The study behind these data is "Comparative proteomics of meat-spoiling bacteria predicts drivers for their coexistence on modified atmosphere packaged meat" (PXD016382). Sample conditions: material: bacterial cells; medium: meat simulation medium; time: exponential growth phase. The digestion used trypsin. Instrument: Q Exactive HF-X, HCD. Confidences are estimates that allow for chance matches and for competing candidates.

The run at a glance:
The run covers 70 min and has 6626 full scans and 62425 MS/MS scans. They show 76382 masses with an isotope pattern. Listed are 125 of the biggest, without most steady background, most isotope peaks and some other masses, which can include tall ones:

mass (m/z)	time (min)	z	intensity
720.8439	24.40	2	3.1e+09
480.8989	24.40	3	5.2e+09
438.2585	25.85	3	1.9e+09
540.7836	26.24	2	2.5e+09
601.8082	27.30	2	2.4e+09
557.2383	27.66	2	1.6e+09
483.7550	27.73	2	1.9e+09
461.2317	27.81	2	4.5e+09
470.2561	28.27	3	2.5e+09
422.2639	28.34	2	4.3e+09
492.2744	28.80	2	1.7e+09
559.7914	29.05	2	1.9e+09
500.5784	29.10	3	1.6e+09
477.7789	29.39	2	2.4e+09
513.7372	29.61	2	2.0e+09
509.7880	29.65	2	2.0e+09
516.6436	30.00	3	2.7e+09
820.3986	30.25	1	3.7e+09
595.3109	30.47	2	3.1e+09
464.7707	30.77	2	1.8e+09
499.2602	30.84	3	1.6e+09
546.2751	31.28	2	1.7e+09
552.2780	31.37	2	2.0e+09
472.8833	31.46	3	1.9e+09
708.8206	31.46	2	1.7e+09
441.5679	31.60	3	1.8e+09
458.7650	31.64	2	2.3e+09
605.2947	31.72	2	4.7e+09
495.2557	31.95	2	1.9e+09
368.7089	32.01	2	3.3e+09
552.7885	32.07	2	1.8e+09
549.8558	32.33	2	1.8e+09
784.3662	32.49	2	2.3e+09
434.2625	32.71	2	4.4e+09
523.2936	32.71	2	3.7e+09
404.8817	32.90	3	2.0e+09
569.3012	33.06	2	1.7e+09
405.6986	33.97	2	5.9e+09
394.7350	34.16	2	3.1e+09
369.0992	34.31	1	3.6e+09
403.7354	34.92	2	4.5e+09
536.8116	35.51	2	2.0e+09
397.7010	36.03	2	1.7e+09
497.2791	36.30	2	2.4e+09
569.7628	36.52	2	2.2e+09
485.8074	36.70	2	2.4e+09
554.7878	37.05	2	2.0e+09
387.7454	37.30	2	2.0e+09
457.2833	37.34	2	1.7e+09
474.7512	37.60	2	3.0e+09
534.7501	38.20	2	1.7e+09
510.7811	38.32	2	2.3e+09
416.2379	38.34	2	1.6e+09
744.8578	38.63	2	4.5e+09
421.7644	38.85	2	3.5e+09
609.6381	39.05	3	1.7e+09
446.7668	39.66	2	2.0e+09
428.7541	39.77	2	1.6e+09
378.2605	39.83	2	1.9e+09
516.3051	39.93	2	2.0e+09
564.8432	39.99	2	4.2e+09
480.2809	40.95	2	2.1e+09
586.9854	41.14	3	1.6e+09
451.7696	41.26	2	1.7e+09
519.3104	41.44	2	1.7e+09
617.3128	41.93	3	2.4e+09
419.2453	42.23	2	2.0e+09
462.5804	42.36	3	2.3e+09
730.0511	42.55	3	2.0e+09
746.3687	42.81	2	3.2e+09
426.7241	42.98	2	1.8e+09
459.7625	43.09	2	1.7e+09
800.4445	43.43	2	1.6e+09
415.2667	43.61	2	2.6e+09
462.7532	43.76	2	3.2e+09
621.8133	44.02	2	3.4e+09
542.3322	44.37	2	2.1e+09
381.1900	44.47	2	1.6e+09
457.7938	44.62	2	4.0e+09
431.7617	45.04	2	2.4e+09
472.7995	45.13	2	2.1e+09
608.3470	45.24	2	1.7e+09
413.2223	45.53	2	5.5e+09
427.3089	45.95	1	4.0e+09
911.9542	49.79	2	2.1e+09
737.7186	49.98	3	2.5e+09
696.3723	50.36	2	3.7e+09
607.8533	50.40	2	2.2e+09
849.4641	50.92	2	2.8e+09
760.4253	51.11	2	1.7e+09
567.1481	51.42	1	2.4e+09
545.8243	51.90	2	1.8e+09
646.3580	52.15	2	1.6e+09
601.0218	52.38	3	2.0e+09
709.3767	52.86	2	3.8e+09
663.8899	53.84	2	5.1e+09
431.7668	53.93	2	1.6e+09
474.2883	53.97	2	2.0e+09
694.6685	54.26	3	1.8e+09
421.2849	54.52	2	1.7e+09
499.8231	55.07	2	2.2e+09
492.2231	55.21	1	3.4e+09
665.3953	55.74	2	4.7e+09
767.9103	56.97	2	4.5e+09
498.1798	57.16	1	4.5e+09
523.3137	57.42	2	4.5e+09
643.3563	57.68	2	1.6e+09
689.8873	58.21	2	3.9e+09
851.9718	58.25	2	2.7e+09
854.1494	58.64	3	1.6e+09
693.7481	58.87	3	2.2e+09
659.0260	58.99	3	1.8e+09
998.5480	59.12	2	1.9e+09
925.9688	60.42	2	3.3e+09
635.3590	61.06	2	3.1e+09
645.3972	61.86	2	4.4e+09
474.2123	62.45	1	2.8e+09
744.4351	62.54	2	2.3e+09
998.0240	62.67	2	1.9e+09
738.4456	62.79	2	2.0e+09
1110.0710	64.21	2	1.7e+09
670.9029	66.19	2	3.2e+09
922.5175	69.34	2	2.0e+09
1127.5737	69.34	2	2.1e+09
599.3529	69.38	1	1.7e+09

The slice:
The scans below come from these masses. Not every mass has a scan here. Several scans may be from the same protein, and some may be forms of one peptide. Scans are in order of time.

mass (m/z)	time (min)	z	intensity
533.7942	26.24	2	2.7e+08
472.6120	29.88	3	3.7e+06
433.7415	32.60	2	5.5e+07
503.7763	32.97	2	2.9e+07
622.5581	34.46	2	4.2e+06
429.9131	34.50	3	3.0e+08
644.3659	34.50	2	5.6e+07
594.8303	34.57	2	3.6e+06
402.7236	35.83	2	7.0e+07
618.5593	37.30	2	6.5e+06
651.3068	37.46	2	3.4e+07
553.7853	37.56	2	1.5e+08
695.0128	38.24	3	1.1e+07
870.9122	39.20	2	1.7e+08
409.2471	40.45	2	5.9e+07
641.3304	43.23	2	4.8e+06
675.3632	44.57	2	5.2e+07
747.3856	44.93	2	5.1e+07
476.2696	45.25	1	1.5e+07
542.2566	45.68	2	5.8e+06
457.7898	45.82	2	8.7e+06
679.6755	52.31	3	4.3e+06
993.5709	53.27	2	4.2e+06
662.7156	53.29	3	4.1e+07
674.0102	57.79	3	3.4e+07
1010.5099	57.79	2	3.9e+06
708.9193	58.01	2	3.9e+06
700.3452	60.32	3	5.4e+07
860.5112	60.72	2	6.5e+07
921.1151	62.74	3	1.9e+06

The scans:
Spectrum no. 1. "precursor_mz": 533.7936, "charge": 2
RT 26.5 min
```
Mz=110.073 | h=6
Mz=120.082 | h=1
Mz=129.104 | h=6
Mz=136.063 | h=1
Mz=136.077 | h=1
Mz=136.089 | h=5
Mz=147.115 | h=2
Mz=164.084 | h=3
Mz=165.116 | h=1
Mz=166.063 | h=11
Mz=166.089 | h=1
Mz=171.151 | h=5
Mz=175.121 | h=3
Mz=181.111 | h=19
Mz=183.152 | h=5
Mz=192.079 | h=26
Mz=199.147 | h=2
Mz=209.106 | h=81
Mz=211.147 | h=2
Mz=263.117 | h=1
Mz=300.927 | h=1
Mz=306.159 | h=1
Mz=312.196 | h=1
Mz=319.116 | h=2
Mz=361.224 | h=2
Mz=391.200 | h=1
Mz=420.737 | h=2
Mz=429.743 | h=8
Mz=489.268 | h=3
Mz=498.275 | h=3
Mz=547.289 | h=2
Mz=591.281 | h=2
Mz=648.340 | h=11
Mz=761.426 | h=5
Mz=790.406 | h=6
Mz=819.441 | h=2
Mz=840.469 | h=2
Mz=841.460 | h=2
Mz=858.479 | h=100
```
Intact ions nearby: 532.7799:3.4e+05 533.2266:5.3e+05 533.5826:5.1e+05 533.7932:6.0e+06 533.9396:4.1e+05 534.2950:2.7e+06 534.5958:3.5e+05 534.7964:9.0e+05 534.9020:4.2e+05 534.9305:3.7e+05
Peaks accounted for: {"y1": 175.121, "y3": 361.224, "y5": 547.289, "y6": 648.340, "y7": 761.426, "y8": 858.479, "y8²⁺": 429.743, "y9²⁺": 498.275, "b2": 209.106, "b3": 306.159, "y8-H2O": 840.469, "y8-NH3": 841.460, "y8-H2O²⁺": 420.737, "y9-H2O²⁺": 489.268, "a2": 181.111, "internal PL-CO": 183.152, "internal PL": 211.147, "internal PLT": 312.196, "immonium H": 110.073}
First choice: AHPLTGEVSR [99%]

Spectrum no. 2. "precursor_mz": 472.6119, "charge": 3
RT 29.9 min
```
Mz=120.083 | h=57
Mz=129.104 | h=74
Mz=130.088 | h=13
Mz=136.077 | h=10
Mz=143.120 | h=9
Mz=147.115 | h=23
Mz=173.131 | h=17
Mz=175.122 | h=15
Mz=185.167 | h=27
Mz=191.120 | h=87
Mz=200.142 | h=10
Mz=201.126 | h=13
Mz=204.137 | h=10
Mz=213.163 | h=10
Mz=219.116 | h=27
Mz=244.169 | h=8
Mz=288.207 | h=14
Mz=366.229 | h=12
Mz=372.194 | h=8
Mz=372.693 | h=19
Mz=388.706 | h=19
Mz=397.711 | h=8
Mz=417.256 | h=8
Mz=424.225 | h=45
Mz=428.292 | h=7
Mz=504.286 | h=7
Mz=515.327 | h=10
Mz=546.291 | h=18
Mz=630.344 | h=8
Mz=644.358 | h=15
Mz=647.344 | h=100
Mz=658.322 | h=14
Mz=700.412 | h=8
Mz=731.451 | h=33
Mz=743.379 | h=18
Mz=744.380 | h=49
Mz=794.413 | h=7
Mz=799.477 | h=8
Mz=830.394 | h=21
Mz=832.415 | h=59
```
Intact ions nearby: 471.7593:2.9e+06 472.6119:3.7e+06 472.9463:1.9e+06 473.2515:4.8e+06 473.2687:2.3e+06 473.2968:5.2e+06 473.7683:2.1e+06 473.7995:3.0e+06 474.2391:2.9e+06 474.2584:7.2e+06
Peaks accounted for: {"y1": 147.115, "y12²⁺": 644.358, "b10²⁺": 504.286, "y1-NH3": 130.088, "immonium Y": 136.077}
First choice: KVLHIQSSGGVYK [90%]

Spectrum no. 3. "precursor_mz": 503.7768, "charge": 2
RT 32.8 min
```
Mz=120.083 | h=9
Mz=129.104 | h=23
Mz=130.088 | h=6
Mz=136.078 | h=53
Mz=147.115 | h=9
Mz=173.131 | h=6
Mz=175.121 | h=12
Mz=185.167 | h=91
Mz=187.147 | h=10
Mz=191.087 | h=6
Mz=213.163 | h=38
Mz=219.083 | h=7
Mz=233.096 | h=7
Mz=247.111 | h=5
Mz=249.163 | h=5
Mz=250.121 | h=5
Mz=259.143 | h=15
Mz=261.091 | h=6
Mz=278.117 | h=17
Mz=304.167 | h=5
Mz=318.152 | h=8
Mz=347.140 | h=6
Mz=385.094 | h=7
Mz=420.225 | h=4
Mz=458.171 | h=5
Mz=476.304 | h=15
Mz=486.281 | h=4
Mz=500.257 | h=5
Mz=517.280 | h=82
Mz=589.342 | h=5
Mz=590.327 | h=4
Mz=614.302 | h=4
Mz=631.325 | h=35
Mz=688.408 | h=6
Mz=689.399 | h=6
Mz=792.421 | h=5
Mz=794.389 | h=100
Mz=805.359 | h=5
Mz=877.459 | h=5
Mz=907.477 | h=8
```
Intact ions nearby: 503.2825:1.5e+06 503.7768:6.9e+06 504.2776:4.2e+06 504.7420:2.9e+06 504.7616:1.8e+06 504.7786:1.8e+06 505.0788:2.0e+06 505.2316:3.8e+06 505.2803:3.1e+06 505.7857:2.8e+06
Peaks accounted for: {"y1": 175.121, "y4": 420.225, "y5": 517.280, "y5²⁺": 259.143, "y6": 631.325, "y7": 794.389, "y8": 907.477, "b2": 213.163, "y5-NH3": 500.257, "y6-NH3": 614.302, "a2": 185.167, "internal YN-CO": 250.121, "internal YN": 278.117, "immonium Y": 136.078}
First choice: VIYNPTSGR [99%]

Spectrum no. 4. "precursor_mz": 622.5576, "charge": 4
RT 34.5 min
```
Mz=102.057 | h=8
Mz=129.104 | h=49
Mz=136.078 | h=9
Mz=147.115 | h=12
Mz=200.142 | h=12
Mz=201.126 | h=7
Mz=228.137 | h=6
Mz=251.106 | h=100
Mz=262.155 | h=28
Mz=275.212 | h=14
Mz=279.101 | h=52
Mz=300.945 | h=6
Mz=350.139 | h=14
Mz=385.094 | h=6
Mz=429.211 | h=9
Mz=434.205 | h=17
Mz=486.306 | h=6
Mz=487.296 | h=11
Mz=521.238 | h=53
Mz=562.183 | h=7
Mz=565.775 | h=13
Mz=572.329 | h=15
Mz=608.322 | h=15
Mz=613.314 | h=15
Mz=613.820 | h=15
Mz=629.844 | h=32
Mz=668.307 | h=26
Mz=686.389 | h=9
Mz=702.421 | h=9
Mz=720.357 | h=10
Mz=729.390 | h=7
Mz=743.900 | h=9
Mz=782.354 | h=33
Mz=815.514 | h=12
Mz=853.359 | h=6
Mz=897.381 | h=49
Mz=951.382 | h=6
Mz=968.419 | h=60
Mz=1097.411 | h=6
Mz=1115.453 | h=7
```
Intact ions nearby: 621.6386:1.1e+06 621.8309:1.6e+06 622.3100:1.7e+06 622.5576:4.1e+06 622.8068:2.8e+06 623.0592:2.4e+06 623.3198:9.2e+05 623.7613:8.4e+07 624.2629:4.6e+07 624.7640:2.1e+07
Peaks accounted for: {"y1": 147.115, "y2": 275.212, "y4": 487.296, "y6": 702.421, "y7": 815.514, "y9²⁺": 486.306, "y11²⁺": 572.329, "y12²⁺": 629.844, "y13²⁺": 686.389, "y14²⁺": 743.900, "b9": 1115.453, "y1-H2O": 129.104, "b7-H2O": 853.359, "a1": 102.057}
First choice: EM[+15.9949]EHLTNEDIDGDGVISKPDKK at M+1 [90%]

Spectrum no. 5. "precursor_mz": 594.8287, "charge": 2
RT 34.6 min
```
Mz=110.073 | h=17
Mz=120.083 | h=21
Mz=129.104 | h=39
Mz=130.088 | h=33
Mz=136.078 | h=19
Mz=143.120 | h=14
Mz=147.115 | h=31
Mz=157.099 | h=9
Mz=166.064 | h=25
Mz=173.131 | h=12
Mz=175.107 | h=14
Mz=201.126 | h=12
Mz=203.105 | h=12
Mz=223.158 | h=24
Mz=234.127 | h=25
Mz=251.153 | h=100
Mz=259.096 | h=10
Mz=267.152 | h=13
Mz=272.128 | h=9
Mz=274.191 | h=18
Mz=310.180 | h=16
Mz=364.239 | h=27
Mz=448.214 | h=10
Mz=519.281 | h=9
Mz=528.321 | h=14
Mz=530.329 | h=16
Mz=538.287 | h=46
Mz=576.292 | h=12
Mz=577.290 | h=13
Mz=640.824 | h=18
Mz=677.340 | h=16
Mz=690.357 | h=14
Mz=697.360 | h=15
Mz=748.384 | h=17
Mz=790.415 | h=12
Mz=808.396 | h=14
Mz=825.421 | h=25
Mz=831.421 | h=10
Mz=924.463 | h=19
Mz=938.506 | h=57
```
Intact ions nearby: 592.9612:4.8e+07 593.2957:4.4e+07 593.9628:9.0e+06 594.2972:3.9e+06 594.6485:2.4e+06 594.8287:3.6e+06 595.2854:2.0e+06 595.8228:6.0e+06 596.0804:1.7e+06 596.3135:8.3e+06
Peaks accounted for: {"y1": 147.115, "y2": 310.180, "y7": 697.360, "y8": 825.421, "y9": 938.506, "y10²⁺": 538.287, "b2": 251.153, "b3": 364.239, "y1-H2O": 129.104, "y1-NH3": 130.088, "y8-NH3": 808.396, "a2": 223.158, "internal GV": 157.099, "immonium H": 110.073, "immonium Y": 136.078}
First choice: LHIQSSGGVYK [99%]

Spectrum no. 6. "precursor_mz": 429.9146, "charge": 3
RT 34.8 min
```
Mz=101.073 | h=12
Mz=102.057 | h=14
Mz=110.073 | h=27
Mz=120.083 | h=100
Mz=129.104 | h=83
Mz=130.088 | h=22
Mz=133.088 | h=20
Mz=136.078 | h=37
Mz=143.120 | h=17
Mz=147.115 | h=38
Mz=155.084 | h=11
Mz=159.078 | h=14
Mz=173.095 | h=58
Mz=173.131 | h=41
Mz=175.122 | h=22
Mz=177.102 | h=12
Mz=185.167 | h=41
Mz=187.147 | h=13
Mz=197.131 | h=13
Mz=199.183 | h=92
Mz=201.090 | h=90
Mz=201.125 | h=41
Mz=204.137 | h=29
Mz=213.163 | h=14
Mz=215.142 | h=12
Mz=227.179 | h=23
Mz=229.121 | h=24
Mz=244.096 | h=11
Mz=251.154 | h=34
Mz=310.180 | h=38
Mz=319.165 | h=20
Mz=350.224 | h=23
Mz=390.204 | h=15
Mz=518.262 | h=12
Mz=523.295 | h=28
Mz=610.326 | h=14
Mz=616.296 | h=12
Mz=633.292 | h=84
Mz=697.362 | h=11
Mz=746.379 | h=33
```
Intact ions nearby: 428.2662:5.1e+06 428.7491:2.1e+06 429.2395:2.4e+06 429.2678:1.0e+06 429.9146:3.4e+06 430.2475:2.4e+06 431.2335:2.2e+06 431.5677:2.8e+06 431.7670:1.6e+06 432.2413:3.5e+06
Relative to scan 5, the neutral mass is about 99.08 Da heavier. Shared peaks include scan 5's y1, y2 and y7. Shifted by that mass: that scan's b2 to 350.224 (b3 here).
Peaks accounted for: {"y1": 147.115, "y2": 310.180, "y5": 523.295, "y6": 610.326, "y7": 697.362, "b2": 213.163, "b3": 350.224, "y1-H2O": 129.104, "y1-NH3": 130.088, "a2": 185.167, "immonium Q": 101.073, "immonium H": 110.073, "immonium Y": 136.078}
First choice: VLHIQSSGGVYK [99%]

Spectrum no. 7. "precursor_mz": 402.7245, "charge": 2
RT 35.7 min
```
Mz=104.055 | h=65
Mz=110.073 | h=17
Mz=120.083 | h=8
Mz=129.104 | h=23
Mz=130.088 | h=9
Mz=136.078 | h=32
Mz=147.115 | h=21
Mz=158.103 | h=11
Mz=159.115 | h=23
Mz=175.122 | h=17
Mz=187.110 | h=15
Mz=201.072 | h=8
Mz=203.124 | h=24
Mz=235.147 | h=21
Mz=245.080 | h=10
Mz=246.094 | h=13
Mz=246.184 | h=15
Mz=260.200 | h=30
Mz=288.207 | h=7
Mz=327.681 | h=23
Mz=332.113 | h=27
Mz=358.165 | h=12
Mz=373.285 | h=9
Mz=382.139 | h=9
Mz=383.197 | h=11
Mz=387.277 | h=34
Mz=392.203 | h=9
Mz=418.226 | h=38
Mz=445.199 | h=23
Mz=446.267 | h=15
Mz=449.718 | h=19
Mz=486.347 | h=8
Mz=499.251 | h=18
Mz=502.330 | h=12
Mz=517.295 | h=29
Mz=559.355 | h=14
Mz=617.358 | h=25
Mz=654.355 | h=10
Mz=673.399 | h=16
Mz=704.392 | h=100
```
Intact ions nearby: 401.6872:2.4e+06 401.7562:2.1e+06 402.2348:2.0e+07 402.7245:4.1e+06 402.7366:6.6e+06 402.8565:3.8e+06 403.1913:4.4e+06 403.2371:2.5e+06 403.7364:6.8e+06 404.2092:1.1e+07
Peaks accounted for: {"y1": 147.115, "y2": 246.184, "y4": 446.267, "y5": 559.355, "y6": 673.399, "b2": 246.094, "y1-H2O": 129.104, "y1-NH3": 130.088, "immonium M": 104.055}
First choice: MNIAEVK [90%]

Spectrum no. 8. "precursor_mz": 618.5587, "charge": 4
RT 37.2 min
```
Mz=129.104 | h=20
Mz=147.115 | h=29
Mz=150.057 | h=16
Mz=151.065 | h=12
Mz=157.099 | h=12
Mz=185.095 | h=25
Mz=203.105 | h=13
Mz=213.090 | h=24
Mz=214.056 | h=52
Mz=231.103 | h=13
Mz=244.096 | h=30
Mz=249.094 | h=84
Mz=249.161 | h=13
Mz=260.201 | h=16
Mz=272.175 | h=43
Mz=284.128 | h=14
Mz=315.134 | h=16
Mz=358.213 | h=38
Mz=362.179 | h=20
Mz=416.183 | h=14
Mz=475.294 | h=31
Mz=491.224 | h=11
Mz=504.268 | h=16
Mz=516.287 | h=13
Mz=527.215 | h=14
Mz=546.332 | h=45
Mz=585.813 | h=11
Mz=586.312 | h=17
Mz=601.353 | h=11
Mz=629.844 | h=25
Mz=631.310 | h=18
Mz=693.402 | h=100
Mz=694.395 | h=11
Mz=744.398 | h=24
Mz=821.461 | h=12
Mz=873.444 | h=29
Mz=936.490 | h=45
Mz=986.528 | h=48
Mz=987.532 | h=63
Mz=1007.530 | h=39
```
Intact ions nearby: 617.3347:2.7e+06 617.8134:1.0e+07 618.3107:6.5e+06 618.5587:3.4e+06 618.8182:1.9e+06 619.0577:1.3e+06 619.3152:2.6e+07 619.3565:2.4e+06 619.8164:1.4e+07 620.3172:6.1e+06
Peaks accounted for: none
First choice: not identified

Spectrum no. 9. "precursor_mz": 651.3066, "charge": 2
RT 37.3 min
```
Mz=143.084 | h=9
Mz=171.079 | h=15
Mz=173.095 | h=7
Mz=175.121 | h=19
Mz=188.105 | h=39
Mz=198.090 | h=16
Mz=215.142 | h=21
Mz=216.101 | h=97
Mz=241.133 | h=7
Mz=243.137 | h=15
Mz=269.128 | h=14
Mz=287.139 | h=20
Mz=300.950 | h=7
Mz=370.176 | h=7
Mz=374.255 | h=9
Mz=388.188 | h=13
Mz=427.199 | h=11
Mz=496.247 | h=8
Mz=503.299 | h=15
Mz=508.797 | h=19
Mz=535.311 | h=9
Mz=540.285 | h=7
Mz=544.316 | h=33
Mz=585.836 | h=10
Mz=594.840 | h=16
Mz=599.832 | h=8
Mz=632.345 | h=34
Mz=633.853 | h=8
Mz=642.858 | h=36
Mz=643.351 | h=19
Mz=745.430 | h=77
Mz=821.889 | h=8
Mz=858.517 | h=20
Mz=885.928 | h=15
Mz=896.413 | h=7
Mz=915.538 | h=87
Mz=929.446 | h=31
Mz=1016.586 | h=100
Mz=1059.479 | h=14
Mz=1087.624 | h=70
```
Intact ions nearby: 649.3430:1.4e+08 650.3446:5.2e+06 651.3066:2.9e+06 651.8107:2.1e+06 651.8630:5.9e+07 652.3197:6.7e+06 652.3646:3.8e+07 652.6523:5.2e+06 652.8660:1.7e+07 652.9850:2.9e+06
Peaks accounted for: {"y4": 496.247, "y8": 896.413, "y9": 1059.479, "b2": 243.137, "b3-H2O": 388.188, "a2": 215.142}
First choice: IEYDEGVYEGK [90%]

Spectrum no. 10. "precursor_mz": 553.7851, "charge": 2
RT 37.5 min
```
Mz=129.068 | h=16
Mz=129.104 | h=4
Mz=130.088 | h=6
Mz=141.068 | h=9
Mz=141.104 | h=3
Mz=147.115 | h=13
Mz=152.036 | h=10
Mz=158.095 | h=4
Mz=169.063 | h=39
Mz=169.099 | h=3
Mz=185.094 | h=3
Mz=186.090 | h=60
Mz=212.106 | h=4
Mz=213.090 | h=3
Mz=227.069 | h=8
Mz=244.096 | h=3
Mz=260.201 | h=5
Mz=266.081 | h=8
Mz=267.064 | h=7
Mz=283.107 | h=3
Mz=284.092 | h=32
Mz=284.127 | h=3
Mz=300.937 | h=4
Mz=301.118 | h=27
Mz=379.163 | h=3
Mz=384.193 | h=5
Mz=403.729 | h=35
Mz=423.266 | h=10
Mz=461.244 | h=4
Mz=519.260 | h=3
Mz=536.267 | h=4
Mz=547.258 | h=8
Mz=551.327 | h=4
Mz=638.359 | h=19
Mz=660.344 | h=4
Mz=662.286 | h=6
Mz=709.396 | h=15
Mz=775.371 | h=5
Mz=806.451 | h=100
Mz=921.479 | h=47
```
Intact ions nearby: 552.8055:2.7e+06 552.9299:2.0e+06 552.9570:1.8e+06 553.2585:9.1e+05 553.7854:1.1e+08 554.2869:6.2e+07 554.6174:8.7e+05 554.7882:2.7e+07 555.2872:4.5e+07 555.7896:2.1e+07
Peaks accounted for: {"y1": 147.115, "y2": 260.201, "y3": 423.266, "y4": 551.327, "y5": 638.359, "y6": 709.396, "y7": 806.451, "y7²⁺": 403.729, "y8": 921.479, "y8²⁺": 461.244, "b2": 186.090, "b3": 301.118, "y1-H2O": 129.104, "y1-NH3": 130.088, "b2-NH3": 169.063, "b3-H2O": 283.107, "b3-NH3": 284.092, "a2": 158.095, "internal PA-CO": 141.104, "internal PA": 169.099, "internal DP-CO": 185.094, "internal DP": 213.090, "internal QD": 244.096, "internal DPA": 284.127, "internal PASQ": 384.193, "internal PASQY": 547.258, "internal PASQYL": 660.344}
First choice: GQDPASQYLK [99%]

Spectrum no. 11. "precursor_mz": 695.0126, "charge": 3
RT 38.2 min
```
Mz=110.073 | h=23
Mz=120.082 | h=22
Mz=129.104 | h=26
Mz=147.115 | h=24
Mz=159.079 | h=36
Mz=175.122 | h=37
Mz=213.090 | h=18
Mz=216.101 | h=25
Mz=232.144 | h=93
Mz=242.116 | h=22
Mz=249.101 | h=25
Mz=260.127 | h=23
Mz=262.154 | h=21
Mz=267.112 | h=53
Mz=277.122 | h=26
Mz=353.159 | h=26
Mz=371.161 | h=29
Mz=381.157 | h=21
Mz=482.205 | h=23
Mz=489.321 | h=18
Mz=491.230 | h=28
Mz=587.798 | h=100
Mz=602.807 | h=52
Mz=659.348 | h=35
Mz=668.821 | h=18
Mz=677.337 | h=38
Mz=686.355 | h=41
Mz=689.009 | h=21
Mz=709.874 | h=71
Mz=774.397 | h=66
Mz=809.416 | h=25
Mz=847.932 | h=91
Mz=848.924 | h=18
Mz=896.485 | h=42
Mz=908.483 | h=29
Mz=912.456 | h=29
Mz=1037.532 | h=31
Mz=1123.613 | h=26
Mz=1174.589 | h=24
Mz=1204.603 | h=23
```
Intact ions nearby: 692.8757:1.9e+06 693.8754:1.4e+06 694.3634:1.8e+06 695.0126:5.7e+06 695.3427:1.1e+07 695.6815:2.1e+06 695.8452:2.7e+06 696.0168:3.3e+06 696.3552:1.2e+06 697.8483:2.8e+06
Peaks accounted for: {"y1": 175.122, "y2": 262.154, "y4": 489.321, "y10": 1204.603, "y10²⁺": 602.807, "y11²⁺": 659.348, "y12²⁺": 709.874, "y13²⁺": 774.397, "y14²⁺": 847.932, "y15²⁺": 912.456, "b2": 159.079, "b3": 260.127, "b3-H2O": 242.116, "b4-H2O": 371.161, "prec-H2O³⁺": 689.009, "internal EF": 277.122, "immonium F": 120.082}
First choice: TGTEFETLSQEQQDKVSR [99%]
Probable co-eluting peptide: SQHEVLTFDADK/2 at m/z 695.34, with y1 147.115, b2 216.101, b3 353.159, b4 482.205, y7 809.416, y8 908.483, y9 1037.532, y10 1174.589

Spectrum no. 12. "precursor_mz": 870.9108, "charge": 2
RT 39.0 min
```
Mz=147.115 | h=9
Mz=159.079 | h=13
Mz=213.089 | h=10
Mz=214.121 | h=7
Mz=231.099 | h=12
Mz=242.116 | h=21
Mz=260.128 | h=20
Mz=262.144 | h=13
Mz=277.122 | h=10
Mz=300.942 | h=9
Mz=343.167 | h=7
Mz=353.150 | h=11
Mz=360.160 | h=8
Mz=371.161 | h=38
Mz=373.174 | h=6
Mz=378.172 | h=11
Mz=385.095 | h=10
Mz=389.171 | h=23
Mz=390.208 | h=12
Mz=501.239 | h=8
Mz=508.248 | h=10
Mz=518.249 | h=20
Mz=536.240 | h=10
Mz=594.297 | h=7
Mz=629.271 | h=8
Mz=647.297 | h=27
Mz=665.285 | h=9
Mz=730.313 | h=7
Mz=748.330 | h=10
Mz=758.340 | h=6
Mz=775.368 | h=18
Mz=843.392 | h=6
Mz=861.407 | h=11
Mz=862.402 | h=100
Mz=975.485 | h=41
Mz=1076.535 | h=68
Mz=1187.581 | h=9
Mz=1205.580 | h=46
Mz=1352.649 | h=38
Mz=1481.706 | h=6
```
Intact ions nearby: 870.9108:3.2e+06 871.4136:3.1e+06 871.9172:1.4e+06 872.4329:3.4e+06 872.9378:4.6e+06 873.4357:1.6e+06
Compared with scan 11, this peptide measures about 342.21 Da lighter. Shared peaks include scan 11's b2 and b3. Moved by the same mass: that scan's y4 to 147.115 (y1 here), y10 to 862.402 (y7 here).
Peaks accounted for: {"y1": 147.115, "y2": 262.144, "y6": 775.368, "y7": 862.402, "y8": 975.485, "y9": 1076.535, "y10": 1205.580, "y11": 1352.649, "y12": 1481.706, "b2": 159.079, "b3": 260.128, "b4": 389.171, "b5": 536.240, "b6": 665.285, "y3-NH3": 373.174, "y4-NH3": 501.239, "y6-NH3": 758.340, "b3-H2O": 242.116, "b4-H2O": 371.161, "b7-H2O": 748.330, "b8-H2O": 861.407, "a5": 508.248, "internal TE-H2O": 213.089, "internal TE": 231.099, "internal EF": 277.122, "internal TEF-H2O": 360.160, "internal TEF": 378.172}
First choice: TGTEFETLSQEQQDK [99%]

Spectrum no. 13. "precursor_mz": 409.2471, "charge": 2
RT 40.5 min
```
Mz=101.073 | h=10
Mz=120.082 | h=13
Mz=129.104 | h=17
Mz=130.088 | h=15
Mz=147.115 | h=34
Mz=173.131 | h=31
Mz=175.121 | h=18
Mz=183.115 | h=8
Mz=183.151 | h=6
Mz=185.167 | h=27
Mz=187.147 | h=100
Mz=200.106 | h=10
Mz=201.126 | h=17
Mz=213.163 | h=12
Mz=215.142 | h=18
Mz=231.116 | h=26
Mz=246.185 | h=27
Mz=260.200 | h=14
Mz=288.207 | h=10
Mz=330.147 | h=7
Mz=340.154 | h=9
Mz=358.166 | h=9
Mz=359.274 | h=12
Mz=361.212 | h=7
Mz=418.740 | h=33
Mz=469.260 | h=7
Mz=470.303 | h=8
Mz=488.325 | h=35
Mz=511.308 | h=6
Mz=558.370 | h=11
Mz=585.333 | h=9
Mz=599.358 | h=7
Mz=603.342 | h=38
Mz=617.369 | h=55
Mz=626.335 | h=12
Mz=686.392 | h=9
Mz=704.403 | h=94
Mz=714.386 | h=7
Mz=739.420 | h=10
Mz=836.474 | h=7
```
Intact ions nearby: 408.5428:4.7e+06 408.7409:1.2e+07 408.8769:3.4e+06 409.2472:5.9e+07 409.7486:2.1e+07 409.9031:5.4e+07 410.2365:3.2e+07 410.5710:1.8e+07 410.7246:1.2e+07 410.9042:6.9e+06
Peaks accounted for: {"y1": 175.121, "y2": 288.207, "y4": 488.325, "y5": 617.369, "y6": 704.403, "b2": 201.126, "y5-H2O": 599.358, "y6-H2O": 686.392, "b2-H2O": 183.115, "a2": 173.131}
First choice: LSESLLR [90%]

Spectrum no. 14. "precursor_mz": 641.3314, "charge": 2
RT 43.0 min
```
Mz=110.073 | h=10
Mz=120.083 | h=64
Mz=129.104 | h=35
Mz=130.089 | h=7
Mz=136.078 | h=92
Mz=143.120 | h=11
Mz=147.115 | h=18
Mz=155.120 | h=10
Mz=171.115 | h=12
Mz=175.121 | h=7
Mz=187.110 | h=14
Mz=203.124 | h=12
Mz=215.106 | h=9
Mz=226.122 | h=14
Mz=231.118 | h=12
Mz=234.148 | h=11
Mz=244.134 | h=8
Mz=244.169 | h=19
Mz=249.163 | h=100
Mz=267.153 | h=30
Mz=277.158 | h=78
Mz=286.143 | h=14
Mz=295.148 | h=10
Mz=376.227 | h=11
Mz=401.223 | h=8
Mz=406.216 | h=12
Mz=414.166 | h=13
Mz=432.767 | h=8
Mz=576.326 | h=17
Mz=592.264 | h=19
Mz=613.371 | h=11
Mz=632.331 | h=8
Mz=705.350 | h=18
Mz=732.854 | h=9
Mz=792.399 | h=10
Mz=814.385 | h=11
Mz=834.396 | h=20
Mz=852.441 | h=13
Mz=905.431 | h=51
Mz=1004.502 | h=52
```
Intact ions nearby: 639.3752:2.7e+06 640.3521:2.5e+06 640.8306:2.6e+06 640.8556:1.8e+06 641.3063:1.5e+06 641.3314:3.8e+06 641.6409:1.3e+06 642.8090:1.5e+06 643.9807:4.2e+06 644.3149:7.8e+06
Peaks accounted for: {"y1": 147.115, "y5": 592.264, "y6": 705.350, "y7": 834.396, "y8": 905.431, "y9": 1004.502, "b2": 277.158, "b3": 376.227, "y1-H2O": 129.104, "y1-NH3": 130.089, "a2": 249.163, "internal VA-CO": 143.120, "internal VA": 171.115, "immonium Y": 136.078}
First choice: YLVAELSNDEK at M+1 [99%]

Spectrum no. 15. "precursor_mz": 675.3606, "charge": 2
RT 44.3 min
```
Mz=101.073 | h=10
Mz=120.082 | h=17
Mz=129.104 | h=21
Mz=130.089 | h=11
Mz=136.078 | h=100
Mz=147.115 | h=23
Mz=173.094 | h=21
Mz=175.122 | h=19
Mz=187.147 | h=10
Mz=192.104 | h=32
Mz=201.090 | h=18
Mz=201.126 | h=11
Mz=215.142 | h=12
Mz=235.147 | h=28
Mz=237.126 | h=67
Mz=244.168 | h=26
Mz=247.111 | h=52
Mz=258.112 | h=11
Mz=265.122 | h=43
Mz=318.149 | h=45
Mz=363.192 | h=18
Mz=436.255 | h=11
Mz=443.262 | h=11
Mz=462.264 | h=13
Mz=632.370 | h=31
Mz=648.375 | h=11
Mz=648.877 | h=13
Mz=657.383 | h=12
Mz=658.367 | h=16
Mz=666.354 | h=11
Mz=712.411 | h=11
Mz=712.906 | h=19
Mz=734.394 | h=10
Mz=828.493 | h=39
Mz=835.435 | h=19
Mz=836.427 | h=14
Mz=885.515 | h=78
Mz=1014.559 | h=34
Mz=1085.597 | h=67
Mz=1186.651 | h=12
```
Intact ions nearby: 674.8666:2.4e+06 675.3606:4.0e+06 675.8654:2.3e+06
Peaks accounted for: {"y1": 147.115, "y3": 363.192, "y4": 462.264, "y6": 632.370, "y8": 828.493, "y9": 885.515, "y9²⁺": 443.262, "y10": 1014.559, "y11": 1085.597, "y12": 1186.651, "b2": 265.122, "y1-H2O": 129.104, "y1-NH3": 130.089, "b2-H2O": 247.111, "b3-H2O": 318.149, "a2": 237.126, "prec-H2O²⁺": 666.354, "internal TA": 173.094, "internal AE": 201.090, "internal VT": 201.126, "internal AEG": 258.112, "immonium Y": 136.078}
First choice: YTAEGPVGLVTDK [99%]

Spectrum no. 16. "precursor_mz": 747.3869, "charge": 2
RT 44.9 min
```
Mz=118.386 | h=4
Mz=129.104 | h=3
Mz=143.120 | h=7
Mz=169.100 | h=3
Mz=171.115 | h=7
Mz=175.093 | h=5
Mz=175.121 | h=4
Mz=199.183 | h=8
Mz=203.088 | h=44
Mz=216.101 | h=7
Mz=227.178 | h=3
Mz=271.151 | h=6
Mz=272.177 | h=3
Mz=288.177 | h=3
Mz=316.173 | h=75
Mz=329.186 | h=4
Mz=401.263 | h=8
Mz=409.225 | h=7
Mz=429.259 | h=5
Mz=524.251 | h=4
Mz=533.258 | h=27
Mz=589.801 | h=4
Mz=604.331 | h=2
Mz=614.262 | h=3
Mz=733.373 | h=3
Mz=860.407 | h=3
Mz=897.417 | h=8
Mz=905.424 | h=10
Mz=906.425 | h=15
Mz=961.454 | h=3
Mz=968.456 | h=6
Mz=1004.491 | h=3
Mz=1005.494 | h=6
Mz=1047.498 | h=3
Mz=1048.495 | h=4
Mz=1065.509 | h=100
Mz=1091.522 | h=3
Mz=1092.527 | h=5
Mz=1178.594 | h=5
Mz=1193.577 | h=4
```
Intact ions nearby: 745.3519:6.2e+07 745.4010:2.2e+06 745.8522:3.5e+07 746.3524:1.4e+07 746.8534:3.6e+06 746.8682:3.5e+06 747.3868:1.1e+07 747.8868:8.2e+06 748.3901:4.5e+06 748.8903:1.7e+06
Peaks accounted for: {"y1": 175.121, "y3": 409.225, "y4": 524.251, "y8": 897.417, "y9": 968.456, "y10": 1065.509, "y10²⁺": 533.258, "y11": 1178.594, "y11²⁺": 589.801, "b2": 203.088, "b3": 316.173, "b4": 429.259, "y10-H2O": 1047.498, "a2": 175.093, "a3": 288.177, "a4": 401.263, "internal PA": 169.100, "internal II-CO": 199.183, "internal TN": 216.101, "internal II": 227.178, "y10-H2O+i": 1048.495}
First choice: MAIIPAGTTNDYAR [99%]
Probable co-eluting peptide: GLETSVGDEGGFAPR/2 at m/z 746.37, with b2 171.115, y2 272.177, y6 604.331, y7 733.373, y9 905.424, y10 1004.491, y11 1091.522

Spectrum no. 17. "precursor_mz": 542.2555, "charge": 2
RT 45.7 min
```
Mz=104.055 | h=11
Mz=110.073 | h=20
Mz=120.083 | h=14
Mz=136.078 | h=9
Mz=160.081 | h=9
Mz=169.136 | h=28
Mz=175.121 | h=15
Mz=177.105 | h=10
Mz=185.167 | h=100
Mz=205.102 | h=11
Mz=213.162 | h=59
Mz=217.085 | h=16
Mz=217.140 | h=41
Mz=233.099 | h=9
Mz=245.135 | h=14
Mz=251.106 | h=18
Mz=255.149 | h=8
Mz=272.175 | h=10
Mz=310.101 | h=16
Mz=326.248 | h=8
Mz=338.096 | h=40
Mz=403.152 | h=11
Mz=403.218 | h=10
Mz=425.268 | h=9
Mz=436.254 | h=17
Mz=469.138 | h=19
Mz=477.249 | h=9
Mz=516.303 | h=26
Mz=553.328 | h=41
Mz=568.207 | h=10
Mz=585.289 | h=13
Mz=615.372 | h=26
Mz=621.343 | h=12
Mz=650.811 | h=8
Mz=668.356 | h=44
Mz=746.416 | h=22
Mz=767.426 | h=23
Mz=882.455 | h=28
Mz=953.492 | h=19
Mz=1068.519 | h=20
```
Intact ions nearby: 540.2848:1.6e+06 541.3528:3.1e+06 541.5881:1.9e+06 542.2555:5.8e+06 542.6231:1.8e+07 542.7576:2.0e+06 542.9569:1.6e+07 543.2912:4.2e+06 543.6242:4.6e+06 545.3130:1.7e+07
Peaks accounted for: {"y1": 175.121, "y2": 272.175, "y3": 403.218, "y4": 516.303, "y5": 615.372, "y6": 746.416, "b3": 338.096, "b4": 469.138, "b5": 568.207, "y2-NH3": 255.149, "a3": 310.101, "immonium M": 104.055, "immonium H": 110.073}
First choice: C[+39.9949]GHMVLMPR [70%] / none of these [30%]

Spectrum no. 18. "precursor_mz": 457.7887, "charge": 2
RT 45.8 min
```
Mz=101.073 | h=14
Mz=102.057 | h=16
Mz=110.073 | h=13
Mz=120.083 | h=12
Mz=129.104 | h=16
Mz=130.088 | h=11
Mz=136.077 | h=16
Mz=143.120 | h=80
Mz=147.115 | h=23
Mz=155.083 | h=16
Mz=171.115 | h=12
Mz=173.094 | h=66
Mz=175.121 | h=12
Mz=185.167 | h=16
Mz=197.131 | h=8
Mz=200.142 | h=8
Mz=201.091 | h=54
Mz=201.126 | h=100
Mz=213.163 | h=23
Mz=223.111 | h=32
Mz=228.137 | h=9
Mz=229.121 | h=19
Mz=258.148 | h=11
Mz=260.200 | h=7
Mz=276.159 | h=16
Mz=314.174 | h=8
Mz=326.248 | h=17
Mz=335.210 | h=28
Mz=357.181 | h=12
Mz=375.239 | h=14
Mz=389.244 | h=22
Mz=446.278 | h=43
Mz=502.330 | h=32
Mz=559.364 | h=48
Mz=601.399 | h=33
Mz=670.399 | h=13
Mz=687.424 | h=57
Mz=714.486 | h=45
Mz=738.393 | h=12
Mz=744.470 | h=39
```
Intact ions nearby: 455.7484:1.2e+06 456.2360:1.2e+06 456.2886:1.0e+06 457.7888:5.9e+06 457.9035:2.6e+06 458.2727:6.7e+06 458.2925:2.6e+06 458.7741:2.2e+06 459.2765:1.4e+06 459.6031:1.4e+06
Peaks accounted for: {"y1": 147.115, "y2": 276.159, "y3": 389.244, "y4": 502.330, "y5": 601.399, "y6": 714.486, "b2": 201.091, "b3": 314.174, "y1-H2O": 129.104, "y1-NH3": 130.088, "y2-H2O": 258.148, "a2": 173.094, "internal IVL": 326.248, "immonium E": 102.057}
First choice: AEIVLLEK [99%]
Probable co-eluting peptide: DIQLASLR/2 at m/z 458.27, with y1 175.121, b2 229.121, b3 357.181, y3 375.239, y4 446.278, y5 559.364, y6 687.424

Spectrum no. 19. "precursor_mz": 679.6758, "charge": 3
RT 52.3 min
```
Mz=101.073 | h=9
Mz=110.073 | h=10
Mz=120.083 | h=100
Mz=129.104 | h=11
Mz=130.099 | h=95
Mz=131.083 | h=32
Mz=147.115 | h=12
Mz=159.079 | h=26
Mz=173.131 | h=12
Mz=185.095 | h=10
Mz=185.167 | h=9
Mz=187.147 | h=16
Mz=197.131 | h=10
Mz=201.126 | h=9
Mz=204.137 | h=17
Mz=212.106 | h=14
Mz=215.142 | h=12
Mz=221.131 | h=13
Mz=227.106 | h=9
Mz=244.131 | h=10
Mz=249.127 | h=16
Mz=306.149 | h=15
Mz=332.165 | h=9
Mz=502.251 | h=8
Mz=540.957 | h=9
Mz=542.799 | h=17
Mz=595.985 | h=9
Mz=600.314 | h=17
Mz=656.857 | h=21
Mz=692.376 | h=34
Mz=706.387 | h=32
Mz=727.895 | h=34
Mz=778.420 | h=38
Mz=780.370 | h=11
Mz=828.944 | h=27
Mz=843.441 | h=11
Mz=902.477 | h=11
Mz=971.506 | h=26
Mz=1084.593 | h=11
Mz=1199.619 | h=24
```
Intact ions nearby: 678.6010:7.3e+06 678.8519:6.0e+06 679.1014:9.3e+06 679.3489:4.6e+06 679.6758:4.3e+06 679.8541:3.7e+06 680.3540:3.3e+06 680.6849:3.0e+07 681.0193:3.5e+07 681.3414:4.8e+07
Peaks accounted for: {"y1": 147.115, "y4": 502.251, "b2": 215.142, "b2-H2O": 197.131, "a2": 187.147, "immonium H": 110.073, "immonium F": 120.083}
First choice: LTEFDLQM[+15.9949]DNVVLHMSK at M+1 [25%] / none of these [75%]

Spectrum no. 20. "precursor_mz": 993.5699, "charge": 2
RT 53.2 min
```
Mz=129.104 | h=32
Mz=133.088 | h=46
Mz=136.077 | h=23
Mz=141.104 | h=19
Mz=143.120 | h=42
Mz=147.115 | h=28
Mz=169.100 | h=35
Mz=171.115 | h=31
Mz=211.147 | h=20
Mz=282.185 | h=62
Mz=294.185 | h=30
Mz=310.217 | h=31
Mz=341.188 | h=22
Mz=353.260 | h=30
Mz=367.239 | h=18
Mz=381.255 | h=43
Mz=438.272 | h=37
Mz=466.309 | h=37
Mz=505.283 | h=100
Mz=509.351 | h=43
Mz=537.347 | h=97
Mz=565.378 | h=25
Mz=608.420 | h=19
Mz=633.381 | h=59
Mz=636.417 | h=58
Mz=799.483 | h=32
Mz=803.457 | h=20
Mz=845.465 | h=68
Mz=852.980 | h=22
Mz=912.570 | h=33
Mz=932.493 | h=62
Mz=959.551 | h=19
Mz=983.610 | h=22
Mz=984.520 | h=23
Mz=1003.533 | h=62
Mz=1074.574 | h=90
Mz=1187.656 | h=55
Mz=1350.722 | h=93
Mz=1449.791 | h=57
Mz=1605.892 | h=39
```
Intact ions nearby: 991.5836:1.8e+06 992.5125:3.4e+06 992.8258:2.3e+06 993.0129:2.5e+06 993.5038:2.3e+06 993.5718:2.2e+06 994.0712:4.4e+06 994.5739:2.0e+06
Peaks accounted for: {"y1": 147.115, "y2": 294.185, "y4": 505.283, "y5": 633.381, "y7": 845.465, "y8": 932.493, "y9": 1003.533, "y10": 1074.574, "y11": 1187.656, "y12": 1350.722, "y13": 1449.791, "y15": 1605.892, "y16²⁺": 852.980, "b2": 169.100, "b3": 282.185, "b4": 381.255, "b6": 537.347, "b7": 636.417, "b8": 799.483, "b9": 912.570, "b10": 983.610, "y1-H2O": 129.104, "a2": 141.104, "a4": 353.260, "a6": 509.351, "a7": 608.420, "internal PI": 211.147, "internal PIV": 310.217, "internal PDK": 341.188, "internal PIVG": 367.239, "internal PIVGV": 466.309, "internal PIVGVV": 565.378, "immonium Y": 136.077}
First choice: APIVGVVYLAASPDKPNFK [99%]

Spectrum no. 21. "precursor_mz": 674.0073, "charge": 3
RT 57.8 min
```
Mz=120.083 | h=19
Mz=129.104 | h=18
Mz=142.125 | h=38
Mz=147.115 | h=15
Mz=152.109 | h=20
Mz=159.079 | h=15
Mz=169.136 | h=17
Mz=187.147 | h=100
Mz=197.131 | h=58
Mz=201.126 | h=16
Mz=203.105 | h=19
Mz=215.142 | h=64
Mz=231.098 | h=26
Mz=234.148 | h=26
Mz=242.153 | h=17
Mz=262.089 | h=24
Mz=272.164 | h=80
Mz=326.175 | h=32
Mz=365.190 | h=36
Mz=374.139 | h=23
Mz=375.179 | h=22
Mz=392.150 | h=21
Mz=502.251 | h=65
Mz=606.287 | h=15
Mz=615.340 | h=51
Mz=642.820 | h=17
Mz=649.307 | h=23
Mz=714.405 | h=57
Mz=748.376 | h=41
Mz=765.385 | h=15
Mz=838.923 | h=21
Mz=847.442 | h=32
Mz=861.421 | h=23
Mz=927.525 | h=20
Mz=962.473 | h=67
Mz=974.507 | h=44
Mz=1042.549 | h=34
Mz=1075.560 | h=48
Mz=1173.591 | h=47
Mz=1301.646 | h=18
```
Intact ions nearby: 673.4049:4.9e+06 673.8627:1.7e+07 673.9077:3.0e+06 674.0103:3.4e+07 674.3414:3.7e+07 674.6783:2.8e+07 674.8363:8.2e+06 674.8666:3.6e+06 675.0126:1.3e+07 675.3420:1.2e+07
Peaks accounted for: {"y1": 147.115, "y2": 234.148, "y3": 365.190, "y4": 502.251, "y5": 615.340, "y6": 714.405, "y8": 927.525, "y9": 1042.549, "y10": 1173.591, "y11": 1301.646, "y13²⁺": 765.385, "y14²⁺": 838.923, "b2": 215.142, "b5": 606.287, "y1-H2O": 129.104, "y11-NH3²⁺": 642.820, "b2-H2O": 197.131, "b3-H2O": 326.175, "a2": 187.147, "internal LQ": 242.153, "internal EFD-H2O": 374.139, "internal EFD": 392.150, "immonium F": 120.083}
First choice: LTEFDLQMDNVVLHMSK [99%]
Probable co-eluting peptide: TGIIDVVEQMGGK/2 at m/z 673.86, with b2 159.079, b3 272.164, y6 649.307, y7 748.376, y8 847.442, y9 962.473, y10 1075.560

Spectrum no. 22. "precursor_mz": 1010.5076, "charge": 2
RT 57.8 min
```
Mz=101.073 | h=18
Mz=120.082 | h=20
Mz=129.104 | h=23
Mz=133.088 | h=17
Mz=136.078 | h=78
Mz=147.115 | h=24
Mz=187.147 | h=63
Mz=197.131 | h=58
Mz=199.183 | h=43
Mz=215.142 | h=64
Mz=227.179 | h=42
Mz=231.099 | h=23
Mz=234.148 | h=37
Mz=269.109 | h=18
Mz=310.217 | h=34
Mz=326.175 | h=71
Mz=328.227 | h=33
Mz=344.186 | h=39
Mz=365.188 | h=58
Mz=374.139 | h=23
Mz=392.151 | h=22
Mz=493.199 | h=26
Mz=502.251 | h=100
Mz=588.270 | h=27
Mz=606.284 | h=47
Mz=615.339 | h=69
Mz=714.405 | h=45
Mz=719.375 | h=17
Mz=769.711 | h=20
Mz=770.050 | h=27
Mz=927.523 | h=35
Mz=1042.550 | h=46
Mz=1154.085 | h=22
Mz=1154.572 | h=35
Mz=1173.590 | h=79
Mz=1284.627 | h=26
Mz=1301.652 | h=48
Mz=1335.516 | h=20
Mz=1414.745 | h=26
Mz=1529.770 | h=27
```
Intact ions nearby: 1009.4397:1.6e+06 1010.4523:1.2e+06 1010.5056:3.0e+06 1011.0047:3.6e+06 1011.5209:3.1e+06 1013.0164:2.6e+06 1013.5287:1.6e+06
Same neutral mass as scan 21, in a different charge state and at about the same time. Shared peaks include scan 21's y3, y4, y5, y6, y8, y9, y10 and y11.
Peaks accounted for: {"y1": 147.115, "y2": 234.148, "y3": 365.188, "y4": 502.251, "y5": 615.339, "y6": 714.405, "y8": 927.523, "y9": 1042.550, "y10": 1173.590, "y11": 1301.652, "y12": 1414.745, "y13": 1529.770, "b2": 215.142, "b3": 344.186, "b5": 606.284, "b6": 719.375, "y1-H2O": 129.104, "y11-NH3": 1284.627, "b2-H2O": 197.131, "b3-H2O": 326.175, "b5-H2O": 588.270, "a2": 187.147, "internal TE": 231.099, "internal HM": 269.109, "internal EFD-H2O": 374.139, "internal EFD": 392.151, "internal TEFD": 493.199, "immonium Q": 101.073, "immonium F": 120.082}
First choice: LTEFDLQMDNVVLHMSK [99%]

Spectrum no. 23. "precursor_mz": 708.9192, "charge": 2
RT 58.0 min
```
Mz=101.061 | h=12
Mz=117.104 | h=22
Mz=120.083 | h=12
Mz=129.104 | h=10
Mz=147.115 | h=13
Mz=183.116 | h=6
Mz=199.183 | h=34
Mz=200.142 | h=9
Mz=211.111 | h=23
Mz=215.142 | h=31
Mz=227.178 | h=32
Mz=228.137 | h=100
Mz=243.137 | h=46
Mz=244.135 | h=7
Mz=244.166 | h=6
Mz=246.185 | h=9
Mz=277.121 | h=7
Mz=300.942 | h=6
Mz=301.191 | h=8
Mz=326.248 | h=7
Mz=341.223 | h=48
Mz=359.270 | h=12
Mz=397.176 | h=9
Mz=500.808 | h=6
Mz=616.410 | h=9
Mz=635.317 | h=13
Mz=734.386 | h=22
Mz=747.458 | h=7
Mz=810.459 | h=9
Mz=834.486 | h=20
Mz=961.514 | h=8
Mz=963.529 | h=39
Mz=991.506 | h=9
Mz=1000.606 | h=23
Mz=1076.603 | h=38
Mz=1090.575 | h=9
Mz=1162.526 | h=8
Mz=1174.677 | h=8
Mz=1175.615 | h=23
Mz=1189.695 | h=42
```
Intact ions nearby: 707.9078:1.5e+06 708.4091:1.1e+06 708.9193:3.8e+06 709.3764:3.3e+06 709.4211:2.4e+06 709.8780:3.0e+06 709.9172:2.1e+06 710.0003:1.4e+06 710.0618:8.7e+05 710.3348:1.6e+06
Peaks accounted for: {"y1": 147.115, "y2": 246.185, "y3": 359.270, "y6": 616.410, "y7": 747.458, "y8": 834.486, "y9": 963.529, "y11": 1189.695, "b2": 228.137, "b3": 341.223, "y1-H2O": 129.104, "b2-NH3": 211.111, "a2": 200.142, "internal LI-CO": 199.183, "internal LI": 227.178, "internal ILV": 326.248}
First choice: VQLIESMSGILVK [99%]
Probable co-eluting peptide: IEVDNIVMEEVK/2 at m/z 709.37, with b2 243.137, y5 635.317, y6 734.386, y8 961.514, y10 1175.615

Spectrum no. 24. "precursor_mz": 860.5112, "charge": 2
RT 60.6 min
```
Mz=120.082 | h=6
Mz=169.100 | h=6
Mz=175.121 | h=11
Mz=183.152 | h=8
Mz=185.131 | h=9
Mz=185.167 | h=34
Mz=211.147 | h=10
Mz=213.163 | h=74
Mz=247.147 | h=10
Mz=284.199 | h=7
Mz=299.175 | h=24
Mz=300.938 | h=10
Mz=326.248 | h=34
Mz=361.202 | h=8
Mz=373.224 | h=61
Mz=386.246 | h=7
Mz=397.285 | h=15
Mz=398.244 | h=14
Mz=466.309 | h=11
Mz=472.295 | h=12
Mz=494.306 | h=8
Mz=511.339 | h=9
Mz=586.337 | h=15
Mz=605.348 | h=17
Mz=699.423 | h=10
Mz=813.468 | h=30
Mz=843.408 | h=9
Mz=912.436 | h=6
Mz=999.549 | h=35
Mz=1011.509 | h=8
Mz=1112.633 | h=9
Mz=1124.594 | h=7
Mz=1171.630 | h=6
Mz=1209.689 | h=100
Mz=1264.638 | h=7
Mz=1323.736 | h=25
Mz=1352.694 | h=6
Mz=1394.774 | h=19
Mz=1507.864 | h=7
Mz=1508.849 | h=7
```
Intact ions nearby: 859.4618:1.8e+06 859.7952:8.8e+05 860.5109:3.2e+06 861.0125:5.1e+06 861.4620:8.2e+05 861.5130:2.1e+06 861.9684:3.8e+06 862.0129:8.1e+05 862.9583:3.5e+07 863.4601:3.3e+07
Peaks accounted for: {"y1": 175.121, "y3": 373.224, "y4": 472.295, "y5": 586.337, "y6": 699.423, "y7": 813.468, "y8": 999.549, "y9": 1112.633, "y10": 1209.689, "y10²⁺": 605.348, "y11": 1323.736, "y12": 1394.774, "y13": 1507.864, "b2": 213.163, "b3": 326.248, "b4": 397.285, "b5-NH3": 494.306, "a2": 185.167, "internal PL-CO": 183.152, "internal IA": 185.131, "internal PL": 211.147, "internal IAN": 299.175}
First choice: VIIANPLWNLNVPTR [99%]

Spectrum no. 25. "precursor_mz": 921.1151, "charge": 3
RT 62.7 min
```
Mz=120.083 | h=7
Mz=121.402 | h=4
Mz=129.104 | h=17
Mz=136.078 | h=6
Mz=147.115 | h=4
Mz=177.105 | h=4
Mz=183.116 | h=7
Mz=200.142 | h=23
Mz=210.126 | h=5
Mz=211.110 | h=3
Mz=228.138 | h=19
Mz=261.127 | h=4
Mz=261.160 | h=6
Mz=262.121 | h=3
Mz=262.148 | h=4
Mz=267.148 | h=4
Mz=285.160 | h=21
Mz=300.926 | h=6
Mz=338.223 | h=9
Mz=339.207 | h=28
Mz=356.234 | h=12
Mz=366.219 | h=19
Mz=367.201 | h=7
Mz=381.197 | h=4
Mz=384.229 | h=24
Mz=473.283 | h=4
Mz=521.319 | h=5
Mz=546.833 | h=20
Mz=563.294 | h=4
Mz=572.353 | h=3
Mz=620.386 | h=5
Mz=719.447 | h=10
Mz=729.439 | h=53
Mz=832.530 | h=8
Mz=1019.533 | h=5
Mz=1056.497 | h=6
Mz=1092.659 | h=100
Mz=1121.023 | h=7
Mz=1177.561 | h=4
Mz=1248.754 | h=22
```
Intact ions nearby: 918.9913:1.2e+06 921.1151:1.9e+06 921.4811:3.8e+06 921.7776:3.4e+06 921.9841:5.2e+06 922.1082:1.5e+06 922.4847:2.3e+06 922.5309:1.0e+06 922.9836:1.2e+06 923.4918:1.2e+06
Peaks accounted for: {"y5": 563.294, "y9": 1019.533, "immonium F": 120.083, "immonium Y": 136.078}
First choice: DYYFHPAWSPVYDVTNQLGLMKD at M+2 [45%] / none of these [55%]

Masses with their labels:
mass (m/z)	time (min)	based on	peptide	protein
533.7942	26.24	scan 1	AHPLTGEVSR	azoR
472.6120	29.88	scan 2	KVLHIQSSGGVYK	azoR
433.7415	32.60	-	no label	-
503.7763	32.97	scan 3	VIYNPTSGR	Diacylglycerol kinase (A0AAW9JST3)
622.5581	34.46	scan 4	EM[+15.9949]EHLTNEDIDGDGVISKPDKK at M+1	Diacylglycerol kinase (A0AAW9JST3)
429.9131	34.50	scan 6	VLHIQSSGGVYK	azoR
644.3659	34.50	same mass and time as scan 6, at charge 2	VLHIQSSGGVYK	azoR
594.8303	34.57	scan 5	LHIQSSGGVYK	azoR
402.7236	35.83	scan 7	MNIAEVK	accB
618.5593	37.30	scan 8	no label	-
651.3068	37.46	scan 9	IEYDEGVYEGK	Diacylglycerol kinase (A0AAW9JST3)
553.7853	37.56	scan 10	GQDPASQYLK	azoR
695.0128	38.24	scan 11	TGTEFETLSQEQQDKVSR	azoR
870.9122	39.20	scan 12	TGTEFETLSQEQQDK	azoR
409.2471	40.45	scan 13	LSESLLR	-
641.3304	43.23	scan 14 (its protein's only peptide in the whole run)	YLVAELSNDEK at M+1	Glycosyltransferase (A0AAW9K3B6) (rests on one peptide)
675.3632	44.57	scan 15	YTAEGPVGLVTDK	azoR
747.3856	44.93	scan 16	MAIIPAGTTNDYAR	Diacylglycerol kinase (A0AAW9JST3)
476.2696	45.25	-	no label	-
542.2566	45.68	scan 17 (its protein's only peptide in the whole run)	C[+39.9949]GHMVLMPR (uncertain)	DUF951 domain-containing protein (A0AAW9K5V9), if the peptide is right (rests on one peptide)
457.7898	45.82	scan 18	AEIVLLEK	FAD-dependent oxidoreductase (A0AAW9JTF6)
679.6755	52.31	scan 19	LTEFDLQM[+15.9949]DNVVLHMSK at M+1 (only a guess)	accB, if the peptide is right
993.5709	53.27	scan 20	APIVGVVYLAASPDKPNFK	accB
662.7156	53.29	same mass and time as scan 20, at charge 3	APIVGVVYLAASPDKPNFK	accB
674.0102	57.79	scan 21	LTEFDLQMDNVVLHMSK	accB
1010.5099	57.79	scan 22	LTEFDLQMDNVVLHMSK	accB
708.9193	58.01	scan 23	VQLIESMSGILVK	FAD-dependent oxidoreductase (A0AAW9JTF6)
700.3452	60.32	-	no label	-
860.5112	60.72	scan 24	VIIANPLWNLNVPTR	azoR
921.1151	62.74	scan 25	DYYFHPAWSPVYDVTNQLGLMKD at M+2 (only a guess)	FAD-dependent oxidoreductase (A0AAW9JTF6), if the peptide is right

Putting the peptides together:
- Scans 1, 2, 5, 6, 10, 11, 12, 15 and 24: 9 peptides of FMN dependent NADH:quinone oxidoreductase (azoR, A0AAW9JPA9). These scans cover residues 9-18, 65-82, 96-110 and 127-162 of its 206 residues.
- Scans 3, 4, 9 and 16: 4 peptides of Diacylglycerol kinase (RAK27_08360, A0AAW9JST3). These scans cover residues 5-13, 86-99, 180-190 and 322-343 of its 343 residues.
- Scans 7, 20, 21 and 22: 3 peptides of Biotin carboxyl carrier protein of acetyl-CoA carboxylase (accB, A0AAW9K7F7). These scans cover residues 1-7, 18-34 and 85-103 of its 156 residues. Scan 19 may belong here too.
- Scans 18 and 23: 2 peptides of FAD-dependent oxidoreductase (RAK27_14240, A0AAW9JTF6). These scans cover residues 26-33 and 171-183 of its 436 residues. Scan 25 may belong here too.